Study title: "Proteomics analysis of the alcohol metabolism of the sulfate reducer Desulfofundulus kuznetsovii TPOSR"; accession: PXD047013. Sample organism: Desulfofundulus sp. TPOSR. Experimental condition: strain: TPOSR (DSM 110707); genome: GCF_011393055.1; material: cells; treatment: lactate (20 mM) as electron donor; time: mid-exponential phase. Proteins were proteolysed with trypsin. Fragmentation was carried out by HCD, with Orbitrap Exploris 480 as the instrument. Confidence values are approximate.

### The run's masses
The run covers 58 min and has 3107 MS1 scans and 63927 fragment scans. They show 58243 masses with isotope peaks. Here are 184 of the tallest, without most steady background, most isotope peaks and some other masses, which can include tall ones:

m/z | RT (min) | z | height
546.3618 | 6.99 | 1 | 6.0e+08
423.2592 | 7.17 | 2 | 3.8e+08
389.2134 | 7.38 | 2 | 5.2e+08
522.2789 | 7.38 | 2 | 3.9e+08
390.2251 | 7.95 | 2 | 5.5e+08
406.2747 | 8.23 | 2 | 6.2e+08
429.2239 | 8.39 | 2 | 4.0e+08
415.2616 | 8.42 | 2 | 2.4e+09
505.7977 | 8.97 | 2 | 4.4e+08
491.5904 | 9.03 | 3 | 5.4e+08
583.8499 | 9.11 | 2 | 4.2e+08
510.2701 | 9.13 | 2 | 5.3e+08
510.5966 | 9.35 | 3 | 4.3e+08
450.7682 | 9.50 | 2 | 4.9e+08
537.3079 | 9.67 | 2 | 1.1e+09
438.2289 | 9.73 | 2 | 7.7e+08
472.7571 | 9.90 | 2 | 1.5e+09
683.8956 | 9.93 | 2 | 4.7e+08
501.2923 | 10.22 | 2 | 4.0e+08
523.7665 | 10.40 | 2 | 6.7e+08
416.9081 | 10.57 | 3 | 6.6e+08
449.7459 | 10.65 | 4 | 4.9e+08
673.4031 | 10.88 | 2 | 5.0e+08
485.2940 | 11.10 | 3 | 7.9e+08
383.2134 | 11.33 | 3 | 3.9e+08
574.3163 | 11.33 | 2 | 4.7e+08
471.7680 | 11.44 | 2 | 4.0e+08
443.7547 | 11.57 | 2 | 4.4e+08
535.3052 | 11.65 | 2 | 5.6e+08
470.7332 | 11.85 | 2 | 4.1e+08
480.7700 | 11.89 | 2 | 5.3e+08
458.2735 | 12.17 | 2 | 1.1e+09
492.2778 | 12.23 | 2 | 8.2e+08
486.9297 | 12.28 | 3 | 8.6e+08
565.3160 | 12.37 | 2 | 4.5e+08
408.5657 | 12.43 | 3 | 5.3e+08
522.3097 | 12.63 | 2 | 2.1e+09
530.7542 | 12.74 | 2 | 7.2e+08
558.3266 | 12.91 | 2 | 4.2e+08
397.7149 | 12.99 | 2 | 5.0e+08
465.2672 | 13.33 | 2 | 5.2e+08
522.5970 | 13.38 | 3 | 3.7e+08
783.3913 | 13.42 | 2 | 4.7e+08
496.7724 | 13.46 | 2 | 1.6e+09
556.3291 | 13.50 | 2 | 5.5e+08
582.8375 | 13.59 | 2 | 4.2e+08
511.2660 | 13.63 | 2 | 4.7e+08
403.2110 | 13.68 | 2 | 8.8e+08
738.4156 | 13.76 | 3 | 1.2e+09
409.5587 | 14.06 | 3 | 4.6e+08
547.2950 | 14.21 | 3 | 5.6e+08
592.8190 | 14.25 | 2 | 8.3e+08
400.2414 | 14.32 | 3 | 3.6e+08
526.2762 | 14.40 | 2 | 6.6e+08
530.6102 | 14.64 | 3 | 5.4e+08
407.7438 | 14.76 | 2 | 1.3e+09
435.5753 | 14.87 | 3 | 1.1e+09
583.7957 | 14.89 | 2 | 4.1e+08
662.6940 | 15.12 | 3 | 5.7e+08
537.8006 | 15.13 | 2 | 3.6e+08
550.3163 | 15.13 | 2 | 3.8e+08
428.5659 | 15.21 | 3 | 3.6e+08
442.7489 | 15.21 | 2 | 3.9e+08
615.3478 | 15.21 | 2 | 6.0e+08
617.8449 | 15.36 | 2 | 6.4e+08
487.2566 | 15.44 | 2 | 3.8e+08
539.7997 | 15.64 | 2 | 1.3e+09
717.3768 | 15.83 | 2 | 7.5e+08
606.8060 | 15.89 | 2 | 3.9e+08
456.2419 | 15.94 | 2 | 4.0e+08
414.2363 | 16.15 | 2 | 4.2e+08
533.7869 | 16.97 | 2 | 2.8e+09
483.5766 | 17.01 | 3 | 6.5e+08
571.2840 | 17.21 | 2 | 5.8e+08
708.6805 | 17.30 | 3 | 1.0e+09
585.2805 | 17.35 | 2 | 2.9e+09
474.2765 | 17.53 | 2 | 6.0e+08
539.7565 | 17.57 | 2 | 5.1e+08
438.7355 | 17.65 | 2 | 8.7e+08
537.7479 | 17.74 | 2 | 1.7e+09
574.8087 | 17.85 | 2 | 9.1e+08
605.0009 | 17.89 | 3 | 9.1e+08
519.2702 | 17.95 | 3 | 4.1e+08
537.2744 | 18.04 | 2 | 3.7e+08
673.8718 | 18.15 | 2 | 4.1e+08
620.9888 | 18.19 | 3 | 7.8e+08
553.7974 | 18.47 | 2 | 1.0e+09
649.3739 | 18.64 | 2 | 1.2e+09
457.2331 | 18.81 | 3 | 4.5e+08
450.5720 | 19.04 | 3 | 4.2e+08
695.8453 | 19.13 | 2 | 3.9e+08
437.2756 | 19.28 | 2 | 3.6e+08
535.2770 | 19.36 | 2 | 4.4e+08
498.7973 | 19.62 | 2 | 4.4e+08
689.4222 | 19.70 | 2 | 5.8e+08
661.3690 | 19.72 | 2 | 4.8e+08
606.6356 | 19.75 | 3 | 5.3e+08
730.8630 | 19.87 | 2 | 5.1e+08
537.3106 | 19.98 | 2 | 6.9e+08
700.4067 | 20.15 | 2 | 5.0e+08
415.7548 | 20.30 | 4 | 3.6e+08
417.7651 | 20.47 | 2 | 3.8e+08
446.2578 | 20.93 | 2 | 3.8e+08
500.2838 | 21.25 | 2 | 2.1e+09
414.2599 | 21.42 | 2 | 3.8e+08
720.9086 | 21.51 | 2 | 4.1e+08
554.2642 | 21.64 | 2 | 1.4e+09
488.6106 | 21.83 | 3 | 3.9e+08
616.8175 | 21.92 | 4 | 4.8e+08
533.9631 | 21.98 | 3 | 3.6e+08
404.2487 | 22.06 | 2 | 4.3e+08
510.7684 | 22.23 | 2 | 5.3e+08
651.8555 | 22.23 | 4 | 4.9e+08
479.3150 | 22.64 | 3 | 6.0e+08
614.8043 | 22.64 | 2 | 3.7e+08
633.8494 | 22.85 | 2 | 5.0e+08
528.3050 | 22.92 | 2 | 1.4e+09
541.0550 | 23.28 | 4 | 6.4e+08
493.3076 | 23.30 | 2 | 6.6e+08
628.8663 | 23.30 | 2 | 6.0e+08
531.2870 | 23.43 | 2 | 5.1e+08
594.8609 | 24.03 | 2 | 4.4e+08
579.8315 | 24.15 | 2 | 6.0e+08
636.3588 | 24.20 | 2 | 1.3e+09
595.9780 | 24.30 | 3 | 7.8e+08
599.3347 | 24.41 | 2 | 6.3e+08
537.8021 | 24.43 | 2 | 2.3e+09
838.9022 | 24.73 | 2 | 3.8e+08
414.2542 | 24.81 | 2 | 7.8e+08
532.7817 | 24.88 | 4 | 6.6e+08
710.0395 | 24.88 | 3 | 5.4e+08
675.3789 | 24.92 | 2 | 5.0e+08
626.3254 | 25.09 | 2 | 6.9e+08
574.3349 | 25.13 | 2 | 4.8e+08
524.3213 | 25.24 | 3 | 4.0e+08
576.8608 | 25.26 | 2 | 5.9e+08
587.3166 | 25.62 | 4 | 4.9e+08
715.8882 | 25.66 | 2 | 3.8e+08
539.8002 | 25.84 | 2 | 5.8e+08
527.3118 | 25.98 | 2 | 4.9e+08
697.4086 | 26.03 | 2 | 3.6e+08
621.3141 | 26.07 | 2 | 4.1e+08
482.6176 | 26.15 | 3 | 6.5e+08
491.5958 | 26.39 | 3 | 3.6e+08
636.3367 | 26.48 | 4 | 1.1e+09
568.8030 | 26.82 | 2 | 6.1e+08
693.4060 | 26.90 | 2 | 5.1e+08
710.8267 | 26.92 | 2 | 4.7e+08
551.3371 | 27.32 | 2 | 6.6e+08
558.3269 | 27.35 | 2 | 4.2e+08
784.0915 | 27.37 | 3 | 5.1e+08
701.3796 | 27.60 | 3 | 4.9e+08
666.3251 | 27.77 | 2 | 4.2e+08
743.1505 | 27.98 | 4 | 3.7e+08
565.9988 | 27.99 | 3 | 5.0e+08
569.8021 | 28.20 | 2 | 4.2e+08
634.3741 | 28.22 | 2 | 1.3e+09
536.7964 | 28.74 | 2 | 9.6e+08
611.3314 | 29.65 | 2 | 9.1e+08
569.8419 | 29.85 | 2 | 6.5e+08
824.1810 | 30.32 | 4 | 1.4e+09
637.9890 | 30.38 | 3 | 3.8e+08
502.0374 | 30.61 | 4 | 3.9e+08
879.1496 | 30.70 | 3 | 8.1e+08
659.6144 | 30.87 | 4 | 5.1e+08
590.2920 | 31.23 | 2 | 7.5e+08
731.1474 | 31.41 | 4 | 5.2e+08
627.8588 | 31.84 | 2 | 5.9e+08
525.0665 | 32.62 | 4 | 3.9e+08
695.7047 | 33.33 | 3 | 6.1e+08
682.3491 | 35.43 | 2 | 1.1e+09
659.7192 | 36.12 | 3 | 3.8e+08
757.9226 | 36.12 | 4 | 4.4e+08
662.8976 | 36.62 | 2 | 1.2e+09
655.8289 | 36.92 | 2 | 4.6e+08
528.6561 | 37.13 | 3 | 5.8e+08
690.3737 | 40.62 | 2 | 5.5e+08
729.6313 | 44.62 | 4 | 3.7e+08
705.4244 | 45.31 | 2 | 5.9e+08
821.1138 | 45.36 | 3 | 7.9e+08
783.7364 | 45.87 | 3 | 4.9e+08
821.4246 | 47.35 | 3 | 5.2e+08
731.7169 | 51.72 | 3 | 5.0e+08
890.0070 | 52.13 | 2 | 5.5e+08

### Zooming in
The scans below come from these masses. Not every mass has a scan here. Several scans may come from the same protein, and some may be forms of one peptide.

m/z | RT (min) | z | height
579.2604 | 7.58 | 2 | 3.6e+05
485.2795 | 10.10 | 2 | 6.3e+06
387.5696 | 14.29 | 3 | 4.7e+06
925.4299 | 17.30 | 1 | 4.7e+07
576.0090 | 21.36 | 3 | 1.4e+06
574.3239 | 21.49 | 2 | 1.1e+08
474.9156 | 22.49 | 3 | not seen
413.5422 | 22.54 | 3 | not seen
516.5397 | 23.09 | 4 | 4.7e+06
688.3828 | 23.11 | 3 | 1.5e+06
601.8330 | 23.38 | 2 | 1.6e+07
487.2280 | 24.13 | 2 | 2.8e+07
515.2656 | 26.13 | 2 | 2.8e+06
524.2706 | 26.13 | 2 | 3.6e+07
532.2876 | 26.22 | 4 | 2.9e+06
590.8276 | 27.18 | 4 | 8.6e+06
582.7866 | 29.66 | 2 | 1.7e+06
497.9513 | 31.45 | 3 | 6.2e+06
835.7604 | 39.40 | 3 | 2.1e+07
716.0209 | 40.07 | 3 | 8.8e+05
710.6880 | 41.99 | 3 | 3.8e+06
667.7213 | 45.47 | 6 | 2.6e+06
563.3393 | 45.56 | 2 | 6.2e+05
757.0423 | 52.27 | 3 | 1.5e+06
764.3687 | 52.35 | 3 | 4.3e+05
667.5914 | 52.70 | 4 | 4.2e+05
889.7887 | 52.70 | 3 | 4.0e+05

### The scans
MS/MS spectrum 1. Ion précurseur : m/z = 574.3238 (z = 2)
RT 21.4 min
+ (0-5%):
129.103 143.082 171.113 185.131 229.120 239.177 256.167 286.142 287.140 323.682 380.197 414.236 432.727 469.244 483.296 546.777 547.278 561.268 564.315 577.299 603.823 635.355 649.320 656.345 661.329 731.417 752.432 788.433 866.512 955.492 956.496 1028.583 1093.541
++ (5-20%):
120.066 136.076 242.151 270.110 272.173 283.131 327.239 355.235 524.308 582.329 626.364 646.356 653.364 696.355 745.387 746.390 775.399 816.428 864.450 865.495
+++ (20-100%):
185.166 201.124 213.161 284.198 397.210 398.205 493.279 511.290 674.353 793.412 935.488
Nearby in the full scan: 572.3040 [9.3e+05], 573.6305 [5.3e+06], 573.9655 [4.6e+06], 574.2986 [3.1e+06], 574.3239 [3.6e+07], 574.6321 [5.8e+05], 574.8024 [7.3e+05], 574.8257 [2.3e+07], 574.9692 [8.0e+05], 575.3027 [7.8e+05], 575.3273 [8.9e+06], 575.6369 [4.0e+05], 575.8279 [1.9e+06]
Possible identities:
- LVAAPGDKLYT | 0.99
From: Glycine--tRNA ligase beta subunit (glyS, A0A1M6A5V4, Desulfofundulus thermosubterraneus)
Peak labels: y1 +T = 120.066; y2 +Y = 283.131; y4 +KL = 524.308; y6 +GD = 696.355; y7 +P = 793.412; y7++ = 397.210; y8 +A = 864.450; y8++ = 432.727; y9 +A = 935.488; b2 +LV = 213.161; b3 +A = 284.198; b4 +A = 355.235; b8 = 752.432; b10 +LY = 1028.583; y7-H2O = 775.399; a2 = 185.166; a4 = 327.239; internal AA = 143.082; internal VA = 171.113; internal VAA = 242.151; internal PGD = 270.110; internal PGDK = 398.205; internal GDKL = 414.236; internal PGDKL = 511.290; internal PGDKLY = 674.353; Y immonium = 136.076

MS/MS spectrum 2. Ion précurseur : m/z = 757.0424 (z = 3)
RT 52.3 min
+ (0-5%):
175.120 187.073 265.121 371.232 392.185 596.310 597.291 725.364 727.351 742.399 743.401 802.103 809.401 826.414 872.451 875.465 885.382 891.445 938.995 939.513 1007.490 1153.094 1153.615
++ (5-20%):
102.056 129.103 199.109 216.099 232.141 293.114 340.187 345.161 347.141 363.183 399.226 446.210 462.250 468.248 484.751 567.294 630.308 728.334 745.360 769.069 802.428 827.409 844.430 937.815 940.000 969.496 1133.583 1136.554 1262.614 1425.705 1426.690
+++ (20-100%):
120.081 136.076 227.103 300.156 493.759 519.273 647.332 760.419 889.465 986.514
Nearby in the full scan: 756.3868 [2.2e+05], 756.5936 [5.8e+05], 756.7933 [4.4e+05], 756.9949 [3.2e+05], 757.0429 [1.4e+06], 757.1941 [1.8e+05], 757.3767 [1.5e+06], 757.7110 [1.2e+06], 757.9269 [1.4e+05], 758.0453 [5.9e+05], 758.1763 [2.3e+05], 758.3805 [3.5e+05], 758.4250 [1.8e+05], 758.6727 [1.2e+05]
Possible identities:
- ADLVTNMVYEFPELQGVMGR | 0.99
From: Glycine--tRNA ligase beta subunit (glyS, A0A1M6A5V4, Desulfofundulus thermosubterraneus)
Peak labels: y1 +R = 175.120; y2 +G = 232.141; y3 +M = 363.183; y4 +V = 462.250; y5 +G = 519.273; y6 +Q = 647.332; y7 +L = 760.419; y8 +E = 889.465; y9 +P = 986.514; y9++ = 493.759; y10 +F = 1133.583; y10++ = 567.294; y11 +E = 1262.614; y12 +Y = 1425.705; b2 +AD = 187.073; b3 +L = 300.156; b4 +V = 399.226; b7 +TNM = 745.360; b8 +V = 844.430; b9 +Y = 1007.490; y6-NH3 = 630.308; y7-NH3 = 743.401; y9-NH3 = 969.496; y9-H2O++ = 484.751; b6-H2O = 596.310; b6-NH3 = 597.291; b7-H2O = 727.351; b7-NH3 = 728.334; b8-H2O = 826.414; b8-NH3 = 827.409; a4 = 371.232; internal PE-CO = 199.109; internal TN = 216.099; internal PE = 227.103; internal YE-CO = 265.121; internal YE = 293.114; internal PEL = 340.187; internal NMV = 345.161; internal TNM = 347.141; internal VYE = 392.185; internal VTNM = 446.210; internal PELQ = 468.248; E immonium = 102.056; F immonium = 120.081; Y immonium = 136.076

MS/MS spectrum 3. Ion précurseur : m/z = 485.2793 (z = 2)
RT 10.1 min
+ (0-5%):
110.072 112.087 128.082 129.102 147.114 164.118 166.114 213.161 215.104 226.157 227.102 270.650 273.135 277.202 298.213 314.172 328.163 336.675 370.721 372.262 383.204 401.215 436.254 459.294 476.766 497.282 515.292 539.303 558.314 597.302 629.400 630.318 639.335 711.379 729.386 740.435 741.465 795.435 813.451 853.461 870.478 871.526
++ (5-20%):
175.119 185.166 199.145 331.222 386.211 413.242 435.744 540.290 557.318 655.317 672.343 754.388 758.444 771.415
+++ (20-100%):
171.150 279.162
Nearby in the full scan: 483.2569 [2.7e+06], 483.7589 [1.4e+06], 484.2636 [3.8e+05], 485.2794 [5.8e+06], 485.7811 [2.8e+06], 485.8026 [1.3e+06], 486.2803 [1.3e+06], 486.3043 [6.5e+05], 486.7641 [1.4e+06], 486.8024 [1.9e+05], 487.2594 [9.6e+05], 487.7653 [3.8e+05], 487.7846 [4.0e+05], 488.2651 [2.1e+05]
Possible identities:
- VVVDPERR | 0.85
- other | 0.15
From: Glycine--tRNA ligase beta subunit (glyS, A0A1M6A5V4, Desulfofundulus thermosubterraneus)
Peak labels: y1 +R = 175.119; y2 +R = 331.222; y4 +PE = 557.318; y4++ = 279.162; y5 +D = 672.343; y5++ = 336.675; y6 +V = 771.415; y6++ = 386.211; y7 +V = 870.478; y7++ = 435.744; b2 +VV = 199.145; b3 +V = 298.213; b4 +D = 413.242; b6 +PE = 639.335; b7 +R = 795.435; y4-H2O = 539.303; y4-NH3 = 540.290; y4-NH3++ = 270.650; y5-NH3 = 655.317; y5-NH3++ = 328.163; y6-NH3 = 754.388; y7-NH3 = 853.461; a2 = 171.150; precursor-NH3++ = 476.766; internal VD = 215.104; internal PE = 227.102; internal VVD = 314.172; internal PER = 383.204; R-NH3 immonium = 112.087
Probably mixed in: VLEAVSPKK/2 at m/z 485.80, with y1 = 147.114; b2 = 213.161; y3 = 372.262; y4 = 459.294; y6 = 629.400; y7 = 758.444; y8 = 871.526

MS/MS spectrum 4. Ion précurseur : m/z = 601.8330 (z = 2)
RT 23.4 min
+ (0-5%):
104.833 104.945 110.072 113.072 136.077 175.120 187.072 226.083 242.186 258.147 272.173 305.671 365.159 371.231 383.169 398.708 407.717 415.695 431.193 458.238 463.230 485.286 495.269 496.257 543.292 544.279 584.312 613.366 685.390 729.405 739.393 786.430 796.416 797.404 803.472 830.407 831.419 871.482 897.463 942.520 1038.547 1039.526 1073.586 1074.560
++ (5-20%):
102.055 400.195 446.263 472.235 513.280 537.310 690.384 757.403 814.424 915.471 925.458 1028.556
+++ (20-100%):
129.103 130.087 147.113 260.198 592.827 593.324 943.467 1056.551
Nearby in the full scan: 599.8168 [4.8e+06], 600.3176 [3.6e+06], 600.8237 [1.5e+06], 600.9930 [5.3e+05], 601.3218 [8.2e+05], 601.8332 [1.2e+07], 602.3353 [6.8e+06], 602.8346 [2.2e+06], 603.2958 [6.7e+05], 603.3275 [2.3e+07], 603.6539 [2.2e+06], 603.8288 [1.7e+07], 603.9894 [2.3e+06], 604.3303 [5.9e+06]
Possible identities:
- ENRLPFGEIK | 0.99
From: Glycine--tRNA ligase beta subunit (glyS, A0A1M6A5V4, Desulfofundulus thermosubterraneus)
Peak labels: y1 +K = 147.113; y2 +I = 260.198; y4 +GE = 446.263; y6 +PF = 690.384; y7 +L = 803.472; y9++ +NR = 537.310; b3 +ENR = 400.195; b4 +L = 513.280; b5++ +P = 305.671; b6 +F = 757.403; b7 +G = 814.424; b7++ = 407.717; b8 +E = 943.467; b8++ = 472.235; b9 +I = 1056.551; y1-H2O = 129.103; y1-NH3 = 130.087; y2-H2O = 242.186; y3-H2O = 371.231; b2-H2O = 226.083; b3-NH3 = 383.169; b4-H2O = 495.269; b4-NH3 = 496.257; b6-H2O = 739.393; b7-H2O = 796.416; b7-NH3 = 797.404; b7-H2O++ = 398.708; b8-H2O = 925.458; b8-H2O++ = 463.230; b9-H2O = 1038.547; b9-NH3 = 1039.526; a1 = 102.055; a4 = 485.286; a6 = 729.405; a7 = 786.430; a8 = 915.471; a9 = 1028.556; precursor-H2O++ = 592.827; internal GE = 187.072; internal PFGE = 431.193; internal PFGEI = 544.279; precursor-H2O++ iso1 = 593.324

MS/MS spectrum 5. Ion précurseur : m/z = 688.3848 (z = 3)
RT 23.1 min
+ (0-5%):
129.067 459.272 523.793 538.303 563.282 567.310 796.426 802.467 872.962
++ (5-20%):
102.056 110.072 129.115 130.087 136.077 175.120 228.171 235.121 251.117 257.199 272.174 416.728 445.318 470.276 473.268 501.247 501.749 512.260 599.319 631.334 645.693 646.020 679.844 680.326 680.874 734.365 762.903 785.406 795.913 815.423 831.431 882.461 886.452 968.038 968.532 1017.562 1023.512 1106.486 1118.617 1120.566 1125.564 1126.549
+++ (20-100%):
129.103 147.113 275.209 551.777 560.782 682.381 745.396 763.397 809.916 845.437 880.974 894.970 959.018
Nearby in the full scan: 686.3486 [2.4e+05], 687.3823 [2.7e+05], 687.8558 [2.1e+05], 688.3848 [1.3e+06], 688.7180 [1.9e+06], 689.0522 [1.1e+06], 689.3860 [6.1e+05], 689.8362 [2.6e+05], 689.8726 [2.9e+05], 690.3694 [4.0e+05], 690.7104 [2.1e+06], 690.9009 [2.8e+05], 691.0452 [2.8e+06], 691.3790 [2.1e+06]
Possible identities:
- RREYINITSQVEEAVKK | 0.99
From: Secondary thiamine-phosphate synthase enzyme (SAMN02745219_00240, A0A1M6AQN3, Desulfofundulus thermosubterraneus)
Peak labels: y1 +K = 147.113; y2 +K = 275.209; y4 +AV = 445.318; y7 +VEE = 802.467; y9 +SQ = 1017.562; y10 +T = 1118.617; b6++ = 416.728; b7++ +I = 473.268; b8++ +T = 523.793; b9++ +S = 567.310; b10++ +Q = 631.334; b11++ +V = 680.874; b12++ +E = 745.396; b13++ +E = 809.916; b14++ +A = 845.437; b15++ +V = 894.970; b16++ +K = 959.018; y1-H2O = 129.103; y1-NH3 = 130.087; y2-H2O = 257.199; b6-NH3 = 815.423; b15-NH3++ = 886.452; a1 = 129.115; precursor-H2O+++ = 682.381; internal VK = 228.171; E immonium = 102.056; Y immonium = 136.077

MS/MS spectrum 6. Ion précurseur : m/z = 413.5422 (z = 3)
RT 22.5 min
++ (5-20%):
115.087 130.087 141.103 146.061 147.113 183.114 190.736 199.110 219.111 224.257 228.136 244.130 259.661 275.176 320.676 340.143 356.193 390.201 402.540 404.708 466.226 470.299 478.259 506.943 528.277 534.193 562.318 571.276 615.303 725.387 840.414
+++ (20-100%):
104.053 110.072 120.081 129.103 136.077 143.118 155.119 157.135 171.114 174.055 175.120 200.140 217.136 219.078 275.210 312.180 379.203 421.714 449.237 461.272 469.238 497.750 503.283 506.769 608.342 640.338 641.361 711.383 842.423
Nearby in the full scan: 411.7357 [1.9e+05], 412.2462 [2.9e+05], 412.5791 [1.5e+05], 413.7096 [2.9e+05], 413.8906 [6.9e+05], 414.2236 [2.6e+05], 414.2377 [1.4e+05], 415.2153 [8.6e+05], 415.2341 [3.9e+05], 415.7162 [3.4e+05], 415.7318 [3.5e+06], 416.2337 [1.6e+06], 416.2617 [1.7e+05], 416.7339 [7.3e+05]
Possible identities:
- PFGPDYLHHR | 0.99
From: Secondary thiamine-phosphate synthase enzyme (SAMN02745219_00240, A0A1M6AQN3, Desulfofundulus thermosubterraneus)
Peak labels: y1 +R = 175.120; y2 +H = 312.180; y3 +H = 449.237; y4 +L = 562.318; y5 +Y = 725.387; y6 +D = 840.414; y7++ +P = 469.238; y8++ +G = 497.750; y9++ +F = 571.276; a2 = 217.136; H immonium = 110.072; F immonium = 120.081; Y immonium = 136.077

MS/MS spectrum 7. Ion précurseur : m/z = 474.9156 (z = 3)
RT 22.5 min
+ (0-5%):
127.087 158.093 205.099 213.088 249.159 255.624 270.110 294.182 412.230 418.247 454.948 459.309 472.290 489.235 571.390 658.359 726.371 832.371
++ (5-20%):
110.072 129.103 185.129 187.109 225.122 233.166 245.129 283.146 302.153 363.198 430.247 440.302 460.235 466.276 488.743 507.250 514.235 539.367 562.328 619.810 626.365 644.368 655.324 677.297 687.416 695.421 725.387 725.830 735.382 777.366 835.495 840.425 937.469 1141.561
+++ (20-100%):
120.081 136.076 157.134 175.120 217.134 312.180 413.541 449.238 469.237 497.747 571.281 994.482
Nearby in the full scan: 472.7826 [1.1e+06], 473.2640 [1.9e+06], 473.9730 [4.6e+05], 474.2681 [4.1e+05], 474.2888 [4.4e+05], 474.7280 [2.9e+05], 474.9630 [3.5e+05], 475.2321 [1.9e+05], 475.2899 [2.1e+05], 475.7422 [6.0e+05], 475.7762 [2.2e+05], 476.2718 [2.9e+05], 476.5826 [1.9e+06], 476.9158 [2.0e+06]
Compared with scan 6, the neutral mass is about 184.12 Da heavier. Recurring here: scan 6's y2, y3, y4, y5, y6, y7++, y8++ and y9++.
Possible identities:
- LAPFGPDYLHHR | 0.99
From: Secondary thiamine-phosphate synthase enzyme (SAMN02745219_00240, A0A1M6AQN3, Desulfofundulus thermosubterraneus)
Peak labels: y1 +R = 175.120; y2 +H = 312.180; y3 +H = 449.238; y3++ = 225.122; y4 +L = 562.328; y5 +Y = 725.387; y5++ = 363.198; y6 +D = 840.425; y7 +P = 937.469; y7++ = 469.237; y8 +G = 994.482; y8++ = 497.747; y9 +F = 1141.561; y9++ = 571.281; y10++ +P = 619.810; y10+++ = 413.541; y11++ +A = 655.324; b2 +LA = 185.129; y1-NH3 = 158.093; y7-H2O++ = 460.235; y8-H2O++ = 488.743; y8-NH3++ = 489.235; a2 = 157.134; internal FG = 205.099; internal PD = 213.088; internal PF-CO = 217.134; internal PF = 245.129; internal GPD = 270.110; internal PFG = 302.153; internal PFGPD = 514.235; internal PFGPDY = 677.297; H immonium = 110.072; F immonium = 120.081; Y immonium = 136.076

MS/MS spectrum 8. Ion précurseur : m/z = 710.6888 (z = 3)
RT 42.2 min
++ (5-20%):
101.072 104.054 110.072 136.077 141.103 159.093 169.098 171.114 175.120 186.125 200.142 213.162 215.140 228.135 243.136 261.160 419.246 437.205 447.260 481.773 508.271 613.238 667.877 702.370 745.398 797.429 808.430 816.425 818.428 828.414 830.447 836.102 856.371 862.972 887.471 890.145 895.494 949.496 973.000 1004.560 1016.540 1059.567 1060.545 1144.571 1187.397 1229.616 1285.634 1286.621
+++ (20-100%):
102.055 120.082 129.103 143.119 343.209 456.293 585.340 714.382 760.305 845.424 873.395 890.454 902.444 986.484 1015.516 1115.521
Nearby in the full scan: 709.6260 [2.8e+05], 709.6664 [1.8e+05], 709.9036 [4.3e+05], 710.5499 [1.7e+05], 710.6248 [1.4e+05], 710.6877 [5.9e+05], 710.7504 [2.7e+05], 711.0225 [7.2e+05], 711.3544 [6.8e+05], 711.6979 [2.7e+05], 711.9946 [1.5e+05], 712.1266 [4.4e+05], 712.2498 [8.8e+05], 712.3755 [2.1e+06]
Possible identities:
- MHTQDFLLEIGMEEIPAR | 0.99
From: Glycine--tRNA ligase beta subunit (glyS, A0A1M6A5V4, Desulfofundulus thermosubterraneus)
Peak labels: y1 +R = 175.120; y3 +PA = 343.209; y4 +I = 456.293; y5 +E = 585.340; y6 +E = 714.382; y7 +M = 845.424; y8 +G = 902.444; y9 +I = 1015.516; y9++ = 508.271; y10 +E = 1144.571; b5 = 613.238; b6 +F = 760.305; b7 +L = 873.395; b7++ = 437.205; b8 +L = 986.484; b9 +E = 1115.521; b11 +IG = 1285.634; b7-NH3 = 856.371; internal PA-CO = 141.103; internal IG-CO = 143.119; internal PA = 169.098; internal IG = 171.114; internal LE-CO = 215.140; internal LE = 243.136; internal FL = 261.160; Q immonium = 101.072; E immonium = 102.055; M immonium = 104.054; H immonium = 110.072; F immonium = 120.082

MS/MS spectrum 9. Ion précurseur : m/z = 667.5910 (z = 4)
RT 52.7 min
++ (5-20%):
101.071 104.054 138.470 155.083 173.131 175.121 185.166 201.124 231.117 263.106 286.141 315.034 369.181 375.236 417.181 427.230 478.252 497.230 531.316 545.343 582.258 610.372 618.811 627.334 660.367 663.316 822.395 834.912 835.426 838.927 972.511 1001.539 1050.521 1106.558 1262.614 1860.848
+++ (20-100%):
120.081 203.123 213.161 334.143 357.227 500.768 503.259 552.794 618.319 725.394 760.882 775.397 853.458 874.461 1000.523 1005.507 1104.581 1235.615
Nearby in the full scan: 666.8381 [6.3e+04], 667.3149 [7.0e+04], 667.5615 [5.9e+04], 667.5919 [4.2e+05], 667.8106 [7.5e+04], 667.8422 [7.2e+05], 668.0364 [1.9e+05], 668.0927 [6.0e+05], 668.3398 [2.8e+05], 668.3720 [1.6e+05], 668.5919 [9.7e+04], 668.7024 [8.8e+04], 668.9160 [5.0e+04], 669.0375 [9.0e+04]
Possible identities:
- SLRPGVDQFFDAVMVMVDDEKIR | 0.99
From: Glycine--tRNA ligase beta subunit (glyS, A0A1M6A5V4, Desulfofundulus thermosubterraneus)
Peak labels: y1 +R = 175.121; y4 +EKI = 545.343; y5 +D = 660.367; y6 +D = 775.397; y7 +V = 874.461; y8 +M = 1005.507; y8++ = 503.259; y9 +V = 1104.581; y9++ = 552.794; y10 +M = 1235.615; y10++ = 618.319; y13++ +DAV = 760.882; b2 +SL = 201.124; b3 +R = 357.227; b6 +PGV = 610.372; b7 +D = 725.394; b8 +Q = 853.458; b8++ = 427.230; b9 +F = 1000.523; b9++ = 500.768; b11 +FD = 1262.614; a2 = 173.131; internal PG = 155.083; internal VM-CO = 203.123; internal VM = 231.117; internal FD = 263.106; internal DAV = 286.141; internal FDA = 334.143; internal PGVD = 369.181; internal DAVM = 417.181; Q immonium = 101.071; M immonium = 104.054; F immonium = 120.081

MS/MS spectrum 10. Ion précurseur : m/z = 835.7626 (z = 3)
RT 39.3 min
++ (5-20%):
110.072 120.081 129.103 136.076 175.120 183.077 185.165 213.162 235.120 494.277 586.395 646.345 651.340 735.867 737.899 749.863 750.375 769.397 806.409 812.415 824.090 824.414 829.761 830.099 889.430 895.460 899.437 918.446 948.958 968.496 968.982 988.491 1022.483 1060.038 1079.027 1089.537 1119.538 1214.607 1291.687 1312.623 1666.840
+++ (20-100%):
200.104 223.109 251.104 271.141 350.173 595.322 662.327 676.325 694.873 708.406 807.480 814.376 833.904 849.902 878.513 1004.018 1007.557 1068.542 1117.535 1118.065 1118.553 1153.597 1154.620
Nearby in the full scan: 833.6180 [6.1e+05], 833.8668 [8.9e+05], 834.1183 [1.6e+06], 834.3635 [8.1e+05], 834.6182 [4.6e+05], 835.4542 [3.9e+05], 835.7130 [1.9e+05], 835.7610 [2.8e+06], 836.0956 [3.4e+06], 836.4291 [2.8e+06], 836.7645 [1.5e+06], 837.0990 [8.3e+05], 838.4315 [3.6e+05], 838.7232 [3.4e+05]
Possible identities:
- AQAVEAFRDEPHFEAVLTAFTR | 0.99
From: Glycine--tRNA ligase beta subunit (glyS, A0A1M6A5V4, Desulfofundulus thermosubterraneus)
Peak labels: y1 +R = 175.120; y4 +AFT = 494.277; y5 +T = 595.322; y6 +L = 708.406; y7 +V = 807.480; y8 +A = 878.513; y9 +E = 1007.557; y10 +F = 1154.620; y11 +H = 1291.687; y11++ = 646.345; y12++ +P = 694.873; y16++ = 968.496; y17++ +A = 1004.018; y18++ +E = 1068.542; y19++ +V = 1118.065; y20++ +A = 1153.597; y20+++ = 769.397; b2 +AQ = 200.104; b3 +A = 271.141; b9 = 988.491; b10 +E = 1117.535; b12++ +PH = 676.325; b13++ +F = 749.863; b14++ +E = 814.376; b15++ +A = 849.902; b16++ +V = 899.437; b2-NH3 = 183.077; a10 = 1089.537; precursor-H2O+++ = 829.761; internal VL-CO = 185.165; internal VL = 213.162; internal PH = 235.120; H immonium = 110.072; F immonium = 120.081; precursor-H2O+++ iso1 = 830.099

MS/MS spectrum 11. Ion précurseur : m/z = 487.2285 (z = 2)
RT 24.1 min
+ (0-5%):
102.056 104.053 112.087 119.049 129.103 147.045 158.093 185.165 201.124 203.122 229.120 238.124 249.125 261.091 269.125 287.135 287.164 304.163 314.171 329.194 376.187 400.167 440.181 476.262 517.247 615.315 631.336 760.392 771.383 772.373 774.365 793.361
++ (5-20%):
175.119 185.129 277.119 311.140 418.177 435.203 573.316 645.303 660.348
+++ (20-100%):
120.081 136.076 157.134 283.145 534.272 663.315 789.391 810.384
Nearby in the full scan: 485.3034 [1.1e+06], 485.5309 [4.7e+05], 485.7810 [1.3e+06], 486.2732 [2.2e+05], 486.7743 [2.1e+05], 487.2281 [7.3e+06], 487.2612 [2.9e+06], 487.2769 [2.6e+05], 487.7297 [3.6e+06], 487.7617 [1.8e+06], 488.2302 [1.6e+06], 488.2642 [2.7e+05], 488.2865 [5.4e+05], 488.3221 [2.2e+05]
Possible identities:
- YFEVMER | 0.99
From: Glycine--tRNA ligase beta subunit (glyS, A0A1M6A5V4, Desulfofundulus thermosubterraneus)
Peak labels: y1 +R = 175.119; y2 +E = 304.163; y3 +M = 435.203; y4 +V = 534.272; y5 +E = 663.315; y6 +F = 810.384; b2 +YF = 311.140; b3 +E = 440.181; y1-NH3 = 158.093; y2-NH3 = 287.135; y3-NH3 = 418.177; y4-NH3 = 517.247; y5-H2O = 645.303; y6-NH3 = 793.361; a2 = 283.145; internal EV-CO = 201.124; internal EV = 229.120; internal FE-CO = 249.125; internal ME = 261.091; internal FE = 277.119; internal FEV = 376.187; E immonium = 102.056; M immonium = 104.053; R-NH3 immonium = 112.087; F immonium = 120.081; Y immonium = 136.076

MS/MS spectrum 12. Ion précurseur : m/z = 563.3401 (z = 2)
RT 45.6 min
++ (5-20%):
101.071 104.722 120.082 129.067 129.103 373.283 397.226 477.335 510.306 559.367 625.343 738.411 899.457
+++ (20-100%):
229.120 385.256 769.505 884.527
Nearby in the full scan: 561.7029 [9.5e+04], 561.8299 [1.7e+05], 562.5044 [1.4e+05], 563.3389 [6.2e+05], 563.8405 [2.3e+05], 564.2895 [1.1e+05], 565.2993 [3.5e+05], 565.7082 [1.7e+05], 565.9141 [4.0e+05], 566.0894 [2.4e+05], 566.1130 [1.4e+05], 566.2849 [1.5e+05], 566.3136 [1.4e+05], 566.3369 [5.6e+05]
Possible identities:
- GALDPLWLLK | 0.99
From: NADPH-dependent glutamate synthase beta chain (SAMN02745219_00284, A0A1M6B2G6, Desulfofundulus thermosubterraneus)
Peak labels: y3 +LLK = 373.283; y4 +W = 559.367; y6 +PL = 769.505; y6++ = 385.256; y7 +D = 884.527; b2 +GA = 129.067; y1-H2O = 129.103; a2 = 101.071; internal LD = 229.120; internal PLW = 397.226

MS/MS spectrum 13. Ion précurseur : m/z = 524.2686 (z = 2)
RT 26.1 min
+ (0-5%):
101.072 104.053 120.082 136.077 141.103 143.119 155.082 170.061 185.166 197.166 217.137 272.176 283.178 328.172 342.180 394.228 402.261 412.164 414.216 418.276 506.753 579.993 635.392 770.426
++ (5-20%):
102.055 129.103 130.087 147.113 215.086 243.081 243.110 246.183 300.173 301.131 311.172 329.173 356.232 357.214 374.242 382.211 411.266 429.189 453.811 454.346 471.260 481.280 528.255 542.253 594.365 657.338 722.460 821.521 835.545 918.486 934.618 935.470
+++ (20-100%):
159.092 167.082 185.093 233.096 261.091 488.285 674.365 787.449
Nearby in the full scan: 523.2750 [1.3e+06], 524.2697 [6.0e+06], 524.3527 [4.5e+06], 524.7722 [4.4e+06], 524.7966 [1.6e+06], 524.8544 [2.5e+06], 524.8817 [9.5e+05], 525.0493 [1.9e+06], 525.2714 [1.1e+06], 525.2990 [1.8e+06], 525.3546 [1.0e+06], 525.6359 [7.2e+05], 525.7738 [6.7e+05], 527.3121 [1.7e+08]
Possible identities:
- EMIWNQVK | 0.99
From: Glycine--tRNA ligase beta subunit (glyS, A0A1M6A5V4, Desulfofundulus thermosubterraneus)
Peak labels: y1 +K = 147.113; y2 +V = 246.183; y3 +Q = 374.242; y4 +N = 488.285; y5 +W = 674.365; y6 +I = 787.449; y6++ = 394.228; y7 +M = 918.486; b2 +EM = 261.091; y1-H2O = 129.103; y1-NH3 = 130.087; y3-H2O = 356.232; y3-NH3 = 357.214; y4-NH3 = 471.260; y5-NH3 = 657.338; y5-NH3++ = 329.173; y6-NH3 = 770.426; b2-H2O = 243.081; a1 = 102.055; a2 = 233.096; internal NQ = 243.110; internal IW-CO = 272.176; internal IW = 300.173; internal WN = 301.131; internal NQV = 342.180; internal IWN = 414.216; internal WNQ = 429.189; internal WNQV = 528.255; Q immonium = 101.072; M immonium = 104.053; W immonium = 159.092

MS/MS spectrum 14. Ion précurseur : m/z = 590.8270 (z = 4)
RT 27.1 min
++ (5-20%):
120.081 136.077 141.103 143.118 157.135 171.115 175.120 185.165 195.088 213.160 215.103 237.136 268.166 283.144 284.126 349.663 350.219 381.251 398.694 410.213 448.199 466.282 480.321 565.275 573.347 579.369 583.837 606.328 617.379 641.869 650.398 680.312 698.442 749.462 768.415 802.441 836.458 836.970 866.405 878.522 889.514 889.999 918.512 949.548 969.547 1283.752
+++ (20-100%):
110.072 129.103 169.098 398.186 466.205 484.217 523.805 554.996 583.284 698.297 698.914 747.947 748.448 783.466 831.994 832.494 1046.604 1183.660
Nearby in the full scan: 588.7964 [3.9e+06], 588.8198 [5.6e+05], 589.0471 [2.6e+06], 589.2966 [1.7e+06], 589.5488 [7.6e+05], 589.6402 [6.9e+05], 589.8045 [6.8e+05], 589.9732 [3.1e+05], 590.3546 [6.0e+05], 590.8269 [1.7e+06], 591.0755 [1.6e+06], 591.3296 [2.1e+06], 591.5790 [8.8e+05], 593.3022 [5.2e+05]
Possible identities:
- HGSTTVDPAVLVHPAEVALYK(+27.99)K | 0.75
- other | 0.25
From: Glycine--tRNA ligase beta subunit (glyS, A0A1M6A5V4, Desulfofundulus thermosubterraneus), if the peptide is right
Peak labels: y5 = 650.398; y6 +V = 749.462; y7 +E = 878.522; y8 +A = 949.548; y9 +P = 1046.604; y9++ = 523.805; y10 +H = 1183.660; y11++ +V = 641.869; y13++ +VL = 747.947; y14++ +A = 783.466; y15++ +P = 831.994; y15+++ = 554.996; y16++ +D = 889.514; b2 +HG = 195.088; b5 +STT = 484.217; b6 +V = 583.284; b7++ +D = 349.663; b8++ +P = 398.186; b9 +A = 866.405; y1-H2O = 129.103; b5-H2O = 466.205; b6-H2O = 565.275; b6-H2O++ = 283.144; b7-H2O = 680.312; internal PA-CO = 141.103; internal AV-CO = 143.118; internal PA = 169.098; internal AV = 171.115; internal VL-CO = 185.165; internal VL = 213.160; internal VD = 215.103; internal VH = 237.136; internal PAV = 268.166; internal DPA = 284.126; internal PAVL = 381.251; internal PAVLV = 480.321; internal PAVLVH = 617.379; H immonium = 110.072; Y immonium = 136.077; y13++ iso1 = 748.448; y15++ iso1 = 832.494

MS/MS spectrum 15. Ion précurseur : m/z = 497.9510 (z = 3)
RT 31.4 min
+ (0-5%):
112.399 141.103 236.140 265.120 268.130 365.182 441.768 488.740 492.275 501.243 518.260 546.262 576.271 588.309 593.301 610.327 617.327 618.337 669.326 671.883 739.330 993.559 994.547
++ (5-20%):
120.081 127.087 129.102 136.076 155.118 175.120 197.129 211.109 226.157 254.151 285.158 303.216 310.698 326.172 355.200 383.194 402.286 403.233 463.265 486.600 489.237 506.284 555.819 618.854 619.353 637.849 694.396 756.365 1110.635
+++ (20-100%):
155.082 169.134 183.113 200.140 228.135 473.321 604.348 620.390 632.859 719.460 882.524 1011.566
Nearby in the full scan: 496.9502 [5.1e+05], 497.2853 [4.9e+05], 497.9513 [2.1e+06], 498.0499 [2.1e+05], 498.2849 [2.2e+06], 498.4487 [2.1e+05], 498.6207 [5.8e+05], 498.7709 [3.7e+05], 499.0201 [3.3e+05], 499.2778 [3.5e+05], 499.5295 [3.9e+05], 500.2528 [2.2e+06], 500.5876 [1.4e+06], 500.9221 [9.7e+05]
Possible identities:
- NLGPVEYVFAVKR | 0.99
From: Glycine--tRNA ligase beta subunit (glyS, A0A1M6A5V4, Desulfofundulus thermosubterraneus)
Peak labels: y1 +R = 175.120; y2 +K = 303.216; y3 +V = 402.286; y4 +A = 473.321; y5 +F = 620.390; y5++ = 310.698; y6 +V = 719.460; y7 +Y = 882.524; y7++ = 441.768; y8 +E = 1011.566; y8++ = 506.284; y9 +V = 1110.635; y9++ = 555.819; y10++ +P = 604.348; y10+++ = 403.233; y11++ +G = 632.859; b2 +NL = 228.135; b3 +G = 285.158; b6 +PVE = 610.327; y8-H2O = 993.559; y8-NH3 = 994.547; b2-NH3 = 211.109; b3-NH3 = 268.130; b4-NH3 = 365.182; b5-H2O = 463.265; b6-NH3 = 593.301; b7-NH3 = 756.365; a2 = 200.140; precursor-NH3+++ = 492.275; internal GP-CO = 127.087; internal GP = 155.082; internal PV-CO = 169.134; internal PV = 197.129; internal GPV = 254.151; internal PVE = 326.172; internal GPVE = 383.194; internal PVEY = 489.237; internal PVEYV = 588.309; F immonium = 120.081; Y immonium = 136.076

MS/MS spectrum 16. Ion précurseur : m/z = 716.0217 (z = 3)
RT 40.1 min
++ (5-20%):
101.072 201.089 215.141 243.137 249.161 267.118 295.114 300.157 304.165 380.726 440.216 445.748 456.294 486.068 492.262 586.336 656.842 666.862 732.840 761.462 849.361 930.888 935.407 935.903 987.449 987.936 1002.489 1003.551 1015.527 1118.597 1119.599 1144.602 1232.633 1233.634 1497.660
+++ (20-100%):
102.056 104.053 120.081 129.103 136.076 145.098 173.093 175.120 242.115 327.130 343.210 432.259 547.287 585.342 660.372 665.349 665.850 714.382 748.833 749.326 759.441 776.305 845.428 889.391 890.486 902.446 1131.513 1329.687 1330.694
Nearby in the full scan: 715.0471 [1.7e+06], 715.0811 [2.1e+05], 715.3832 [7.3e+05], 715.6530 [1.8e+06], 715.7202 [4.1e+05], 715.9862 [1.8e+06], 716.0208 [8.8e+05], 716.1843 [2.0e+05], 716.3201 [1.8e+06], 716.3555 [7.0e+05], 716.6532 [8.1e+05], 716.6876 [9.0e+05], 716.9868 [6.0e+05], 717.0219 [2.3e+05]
Relative to scan 8, the neutral mass is about 16.00 Da heavier. Recurring here: that scan's y1, y3, y4, y5, y6, y7, y8 and y9. Shifted by that mass: that scan's b6 to 776.305, b7 to 889.391, b9 to 1131.513.
Possible identities:
- M(+15.99)HTQDFLLEIGMEEIPAR | 0.99
From: Glycine--tRNA ligase beta subunit (glyS, A0A1M6A5V4, Desulfofundulus thermosubterraneus)
Peak labels: y1 +R = 175.120; y3 +PA = 343.210; y4 +I = 456.294; y5 +E = 585.342; y6 +E = 714.382; y7 +M = 845.428; y8 +G = 902.446; y9 +I = 1015.527; b6 = 776.305; b7 +L = 889.391; b9 +LE = 1131.513; internal EIG = 300.157; Q immonium = 101.072; E immonium = 102.056; M immonium = 104.053; F immonium = 120.081

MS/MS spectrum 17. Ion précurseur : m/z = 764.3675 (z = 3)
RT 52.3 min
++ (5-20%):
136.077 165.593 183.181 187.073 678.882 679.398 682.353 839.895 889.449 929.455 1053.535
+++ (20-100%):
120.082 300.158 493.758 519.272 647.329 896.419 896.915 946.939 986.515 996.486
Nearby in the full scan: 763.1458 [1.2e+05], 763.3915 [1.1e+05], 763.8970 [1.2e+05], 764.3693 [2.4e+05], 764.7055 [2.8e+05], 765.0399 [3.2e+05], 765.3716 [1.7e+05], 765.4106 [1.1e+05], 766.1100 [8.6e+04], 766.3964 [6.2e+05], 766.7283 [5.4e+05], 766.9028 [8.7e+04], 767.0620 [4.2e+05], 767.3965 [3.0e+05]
Possible identities:
- ADLVTNMVYEFPELQGVMGR with a sodium ion in place of a proton (+21.982 Da) (unlocalised) | 0.40
- other | 0.60
From: Glycine--tRNA ligase beta subunit (glyS, A0A1M6A5V4, Desulfofundulus thermosubterraneus), if the peptide is right
Peak labels: y5 = 519.272; y6 +Q = 647.329; y8 +EL = 889.449; y9 +P = 986.515; y9++ = 493.758; y15++ = 896.419; y16++ +T = 946.939; y17++ +V = 996.486; b2 +AD = 187.073; b3 +L = 300.158; F immonium = 120.082; Y immonium = 136.077; y15++ iso1 = 896.915

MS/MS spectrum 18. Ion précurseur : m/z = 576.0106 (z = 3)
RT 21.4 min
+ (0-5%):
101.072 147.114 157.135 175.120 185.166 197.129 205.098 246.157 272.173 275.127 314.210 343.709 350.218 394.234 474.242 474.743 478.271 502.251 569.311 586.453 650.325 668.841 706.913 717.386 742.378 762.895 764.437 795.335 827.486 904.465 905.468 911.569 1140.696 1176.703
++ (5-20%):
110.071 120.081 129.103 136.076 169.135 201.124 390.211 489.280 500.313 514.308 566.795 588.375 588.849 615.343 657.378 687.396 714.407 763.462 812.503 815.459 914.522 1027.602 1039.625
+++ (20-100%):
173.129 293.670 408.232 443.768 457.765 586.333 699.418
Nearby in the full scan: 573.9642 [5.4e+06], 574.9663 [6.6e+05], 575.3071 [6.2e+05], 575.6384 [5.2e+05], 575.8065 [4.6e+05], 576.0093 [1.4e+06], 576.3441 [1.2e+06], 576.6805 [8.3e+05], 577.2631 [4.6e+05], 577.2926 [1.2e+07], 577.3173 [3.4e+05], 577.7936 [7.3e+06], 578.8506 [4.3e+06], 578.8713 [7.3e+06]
Possible identities:
- SILVHHQVILPVTGGR | 0.99
From: Secondary thiamine-phosphate synthase enzyme (SAMN02745219_00240, A0A1M6AQN3, Desulfofundulus thermosubterraneus)
Peak labels: y1 +R = 175.120; y4 +TGG = 390.211; y5 +V = 489.280; y6 +P = 586.333; y6++ = 293.670; y7 +L = 699.418; y8 +I = 812.503; y9 +V = 911.569; y10 +Q = 1039.625; y11 +H = 1176.703; y11++ = 588.849; y12++ +H = 657.378; y13++ +V = 706.913; y14++ +L = 763.462; b2 +SI = 201.124; b3 +L = 314.210; b6 +VHH = 687.396; b7 +Q = 815.459; b7++ = 408.232; b8 +V = 914.522; b8++ = 457.765; b9 +I = 1027.602; b9++ = 514.308; b10 +L = 1140.696; y6-NH3 = 569.311; a2 = 173.129; internal PV-CO = 169.135; internal PV = 197.129; internal HH = 275.127; internal LVH = 350.218; internal VHHQ = 502.251; Q immonium = 101.072; H immonium = 110.071

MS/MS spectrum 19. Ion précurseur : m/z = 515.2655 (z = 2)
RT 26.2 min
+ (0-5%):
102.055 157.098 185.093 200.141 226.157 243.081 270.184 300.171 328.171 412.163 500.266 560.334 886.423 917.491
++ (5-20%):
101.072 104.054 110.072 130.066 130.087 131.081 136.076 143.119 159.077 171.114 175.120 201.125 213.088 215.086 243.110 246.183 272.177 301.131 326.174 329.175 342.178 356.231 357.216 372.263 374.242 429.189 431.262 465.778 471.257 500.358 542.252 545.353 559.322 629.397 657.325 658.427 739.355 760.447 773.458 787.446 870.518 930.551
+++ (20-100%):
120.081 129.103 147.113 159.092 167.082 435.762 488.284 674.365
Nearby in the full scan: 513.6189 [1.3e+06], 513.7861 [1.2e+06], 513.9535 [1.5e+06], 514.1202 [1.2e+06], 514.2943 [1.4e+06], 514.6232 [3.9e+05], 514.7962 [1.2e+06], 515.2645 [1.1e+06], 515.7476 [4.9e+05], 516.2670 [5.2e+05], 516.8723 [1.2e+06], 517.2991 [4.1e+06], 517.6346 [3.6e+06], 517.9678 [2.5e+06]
Compared with scan 13, the neutral mass is about 18.01 Da lighter. The peaks in common include that scan's y1, y2, y3, y4, y5 and y6. Shifted by that mass: that scan's b2 to 243.081.
Possible identities:
- (-18.01)-EMIWNQVK | 0.75
- other | 0.25
From: Glycine--tRNA ligase beta subunit (glyS, A0A1M6A5V4, Desulfofundulus thermosubterraneus), if the peptide is right
Peak labels: y1 +K = 147.113; y2 +V = 246.183; y3 +Q = 374.242; y4 +N = 488.284; y5 +W = 674.365; y6 +I = 787.446; b2 +(-18.01)-EM = 243.081; b4 +IW = 542.252; y1-H2O = 129.103; y1-NH3 = 130.087; y3-H2O = 356.231; y3-NH3 = 357.216; y4-NH3 = 471.257; y5-NH3++ = 329.175; a2 = 215.086; a3 = 328.171; internal NQ = 243.110; internal IW-CO = 272.177; internal IW = 300.171; internal WN = 301.131; internal NQV = 342.178; internal WNQ = 429.189; Q immonium = 101.072; E immonium = 102.055; M immonium = 104.054; W immonium = 159.092

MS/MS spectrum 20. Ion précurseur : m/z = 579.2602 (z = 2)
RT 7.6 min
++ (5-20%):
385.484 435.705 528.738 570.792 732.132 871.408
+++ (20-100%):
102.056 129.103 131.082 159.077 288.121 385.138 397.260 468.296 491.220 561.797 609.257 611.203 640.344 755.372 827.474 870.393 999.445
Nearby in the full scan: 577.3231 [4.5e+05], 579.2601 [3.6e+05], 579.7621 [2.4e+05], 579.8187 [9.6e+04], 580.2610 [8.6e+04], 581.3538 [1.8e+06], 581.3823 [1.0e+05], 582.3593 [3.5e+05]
Possible identities:
- TGEDN(+0.98)GDAHLK | 0.99
From: Secondary thiamine-phosphate synthase enzyme (SAMN02745219_00240, A0A1M6AQN3, Desulfofundulus thermosubterraneus)
Peak labels: y3 +HLK = 397.260; y4 +A = 468.296; y6 +GD = 640.344; y7 +N(+0.98) = 755.372; y8 +D = 870.393; y8++ = 435.705; y9 +E = 999.445; y10++ +G = 528.738; b2 +TG = 159.077; b3 +E = 288.121; y1-H2O = 129.103; y9-H2O++ = 491.220; b4-H2O = 385.138; a2 = 131.082; E immonium = 102.056

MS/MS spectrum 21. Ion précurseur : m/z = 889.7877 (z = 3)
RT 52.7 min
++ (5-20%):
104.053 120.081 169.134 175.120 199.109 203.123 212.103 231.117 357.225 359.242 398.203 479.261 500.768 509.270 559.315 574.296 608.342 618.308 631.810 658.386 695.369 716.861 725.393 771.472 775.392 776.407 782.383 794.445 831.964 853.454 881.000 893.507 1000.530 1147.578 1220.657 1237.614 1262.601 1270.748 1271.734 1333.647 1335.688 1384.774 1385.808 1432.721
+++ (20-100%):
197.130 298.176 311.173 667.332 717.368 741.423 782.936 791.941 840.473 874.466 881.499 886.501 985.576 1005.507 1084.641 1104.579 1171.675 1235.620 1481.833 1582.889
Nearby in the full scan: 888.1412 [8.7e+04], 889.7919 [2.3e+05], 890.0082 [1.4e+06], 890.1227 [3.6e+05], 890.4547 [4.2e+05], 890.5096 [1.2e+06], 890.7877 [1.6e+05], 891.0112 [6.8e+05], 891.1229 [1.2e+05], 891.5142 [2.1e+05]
The same neutral mass as scan 9, in a different charge state and at about the same time. Recurring here: scan 9's b11, y1, y6, y7, y8, y9, y10 and y10++.
Possible identities:
- SLRPGVDQFFDAVMVMVDDEKIR | 0.99
From: Glycine--tRNA ligase beta subunit (glyS, A0A1M6A5V4, Desulfofundulus thermosubterraneus)
Peak labels: y1 +R = 175.120; y6 = 775.392; y7 +V = 874.466; y8 +M = 1005.507; y9 +V = 1104.579; y10 +M = 1235.620; y10++ = 618.308; b3 +SLR = 357.225; b7 = 725.393; b8 +Q = 853.454; b9 +F = 1000.530; b9++ = 500.768; b10 +F = 1147.578; b10++ = 574.296; b11 +D = 1262.601; b11++ = 631.810; b12 +A = 1333.647; b12++ = 667.332; b13 +V = 1432.721; b13++ = 716.861; b14++ +M = 782.383; M immonium = 104.053; F immonium = 120.081; b13++ iso1 = 717.368

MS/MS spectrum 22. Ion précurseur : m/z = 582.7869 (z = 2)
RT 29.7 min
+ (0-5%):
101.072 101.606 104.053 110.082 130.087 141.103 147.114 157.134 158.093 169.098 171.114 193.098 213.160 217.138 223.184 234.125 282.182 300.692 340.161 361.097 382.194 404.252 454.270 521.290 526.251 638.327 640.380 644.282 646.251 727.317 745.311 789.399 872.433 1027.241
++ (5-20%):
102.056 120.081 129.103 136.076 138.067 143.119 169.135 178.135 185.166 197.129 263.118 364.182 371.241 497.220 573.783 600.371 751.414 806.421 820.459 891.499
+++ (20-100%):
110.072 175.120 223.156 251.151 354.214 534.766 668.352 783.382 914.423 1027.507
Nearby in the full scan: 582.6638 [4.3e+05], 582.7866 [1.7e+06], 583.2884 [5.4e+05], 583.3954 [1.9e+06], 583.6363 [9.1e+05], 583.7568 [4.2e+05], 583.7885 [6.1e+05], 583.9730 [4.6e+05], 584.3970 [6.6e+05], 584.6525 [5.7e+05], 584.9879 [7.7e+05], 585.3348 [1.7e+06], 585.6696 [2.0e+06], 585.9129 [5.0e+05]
Possible identities:
- HLMDFFAQR | 0.99
From: Glycine--tRNA ligase beta subunit (glyS, A0A1M6A5V4, Desulfofundulus thermosubterraneus)
Peak labels: y1 +R = 175.120; y4 +FAQ = 521.290; y5 +F = 668.352; y6 +D = 783.382; y7 +M = 914.423; y8 +L = 1027.507; b2 +HL = 251.151; b3 +M = 382.194; b4 +D = 497.220; y1-NH3 = 158.093; b3-H2O = 364.182; a2 = 223.156; precursor-H2O++ = 573.783; Q immonium = 101.072; M immonium = 104.053; H immonium = 110.072; F immonium = 120.081

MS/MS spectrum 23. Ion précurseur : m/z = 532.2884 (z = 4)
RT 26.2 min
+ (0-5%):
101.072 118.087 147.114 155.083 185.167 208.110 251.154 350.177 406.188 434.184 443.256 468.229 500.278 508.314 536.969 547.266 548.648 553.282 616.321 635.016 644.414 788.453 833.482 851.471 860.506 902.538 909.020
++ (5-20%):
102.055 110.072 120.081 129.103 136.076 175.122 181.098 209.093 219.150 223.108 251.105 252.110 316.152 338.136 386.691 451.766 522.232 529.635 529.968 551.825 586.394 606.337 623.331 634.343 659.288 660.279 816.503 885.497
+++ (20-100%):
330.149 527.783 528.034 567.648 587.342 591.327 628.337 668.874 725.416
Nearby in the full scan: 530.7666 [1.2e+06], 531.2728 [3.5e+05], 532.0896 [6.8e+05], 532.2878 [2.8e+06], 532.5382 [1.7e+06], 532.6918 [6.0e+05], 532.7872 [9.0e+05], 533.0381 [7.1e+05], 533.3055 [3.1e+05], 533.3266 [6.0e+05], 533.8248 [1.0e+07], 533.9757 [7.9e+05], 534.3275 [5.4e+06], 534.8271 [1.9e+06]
Possible identities:
- QPEAGGHLYASLPTYRLPR | 0.99
From: NADPH-dependent glutamate synthase beta chain (SAMN02745219_00284, A0A1M6B2G6, Desulfofundulus thermosubterraneus)
Peak labels: y1 +R = 175.122; y7 = 902.538; y7++ = 451.766; y8++ +L = 508.314; y9++ +S = 551.825; y10++ +A = 587.342; y11++ +Y = 668.874; y12++ +L = 725.416; y13+++ +H = 529.635; y14+++ +G = 548.648; y15+++ +G = 567.648; y16+++ +A = 591.327; y17+++ +E = 634.343; y6-NH3 = 788.453; y7-NH3 = 885.497; y7-NH3++ = 443.256; b2-H2O = 208.110; b2-NH3 = 209.093; b3-NH3 = 338.136; b6-H2O = 522.232; b7-H2O = 659.288; b7-NH3 = 660.279; b7-H2O++ = 330.149; b8-H2O++ = 386.691; b9-H2O++ = 468.229; b11-H2O++ = 547.266; a1 = 101.072; precursor-H2O++++ = 527.783; precursor-NH3++++ = 528.034; internal HL = 251.154; internal GGH = 252.110; E immonium = 102.055; H immonium = 110.072; Y immonium = 136.076; y13+++ iso1 = 529.968

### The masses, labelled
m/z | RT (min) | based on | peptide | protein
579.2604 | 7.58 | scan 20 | TGEDN(+0.98)GDAHLK | Secondary thiamine-phosphate synthase enzyme (A0A1M6AQN3)
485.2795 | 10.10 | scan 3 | VVVDPERR | glyS
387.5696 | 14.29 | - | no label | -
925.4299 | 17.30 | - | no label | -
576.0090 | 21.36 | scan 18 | SILVHHQVILPVTGGR | Secondary thiamine-phosphate synthase enzyme (A0A1M6AQN3)
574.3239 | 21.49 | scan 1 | LVAAPGDKLYT | glyS
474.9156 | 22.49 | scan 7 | LAPFGPDYLHHR | Secondary thiamine-phosphate synthase enzyme (A0A1M6AQN3)
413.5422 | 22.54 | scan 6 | PFGPDYLHHR | Secondary thiamine-phosphate synthase enzyme (A0A1M6AQN3)
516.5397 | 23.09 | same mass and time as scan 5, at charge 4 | RREYINITSQVEEAVKK | Secondary thiamine-phosphate synthase enzyme (A0A1M6AQN3)
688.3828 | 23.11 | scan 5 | RREYINITSQVEEAVKK | Secondary thiamine-phosphate synthase enzyme (A0A1M6AQN3)
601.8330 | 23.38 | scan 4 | ENRLPFGEIK | glyS
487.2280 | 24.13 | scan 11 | YFEVMER | glyS
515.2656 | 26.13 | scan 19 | (-18.01)-EMIWNQVK (uncertain) | glyS, if the peptide is right
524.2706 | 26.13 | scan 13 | EMIWNQVK | glyS
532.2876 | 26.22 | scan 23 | QPEAGGHLYASLPTYRLPR | NADPH-dependent glutamate synthase beta chain (A0A1M6B2G6)
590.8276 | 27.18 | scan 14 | HGSTTVDPAVLVHPAEVALYK(+27.99)K (uncertain) | glyS, if the peptide is right
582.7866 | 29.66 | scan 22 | HLMDFFAQR | glyS
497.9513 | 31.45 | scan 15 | NLGPVEYVFAVKR | glyS
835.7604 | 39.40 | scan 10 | AQAVEAFRDEPHFEAVLTAFTR | glyS
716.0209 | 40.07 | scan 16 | M(+15.99)HTQDFLLEIGMEEIPAR | glyS
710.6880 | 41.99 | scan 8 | MHTQDFLLEIGMEEIPAR | glyS
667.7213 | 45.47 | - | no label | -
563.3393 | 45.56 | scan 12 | GALDPLWLLK | NADPH-dependent glutamate synthase beta chain (A0A1M6B2G6)
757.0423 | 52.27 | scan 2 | ADLVTNMVYEFPELQGVMGR | glyS
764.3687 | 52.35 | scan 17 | ADLVTNMVYEFPELQGVMGR plus a sodium ion in place of a proton (+21.982 Da), site not determined (only a guess) | glyS, if the peptide is right
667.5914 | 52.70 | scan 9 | SLRPGVDQFFDAVMVMVDDEKIR | glyS
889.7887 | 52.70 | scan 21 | SLRPGVDQFFDAVMVMVDDEKIR | glyS

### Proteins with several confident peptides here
- Scans 1, 2, 3, 4, 8, 9, 10, 11, 13, 15, 16, 21 and 22: 11 peptides of Glycine--tRNA ligase beta subunit (glyS, A0A1M6A5V4, Desulfofundulus thermosubterraneus). These scans cover residues 1-18, 37-46, 109-121, 205-211, 214-221, 223-230, 397-416, 529-537, 570-591, 646-668 and 691-701 of its 701 residues. Scans 14, 17 and 19 may belong here too.
- Scans 5, 6, 7, 18 and 20: 5 peptides of Secondary thiamine-phosphate synthase enzyme (SAMN02745219_00240, A0A1M6AQN3, Desulfofundulus thermosubterraneus). These scans cover residues 15-31 and 70-108 of its 137 residues.
- Scans 12 and 23: 2 peptides of NADPH-dependent glutamate synthase beta chain (SAMN02745219_00284, A0A1M6B2G6, Desulfofundulus thermosubterraneus). These scans cover residues 129-147 and 592-601 of its 678 residues.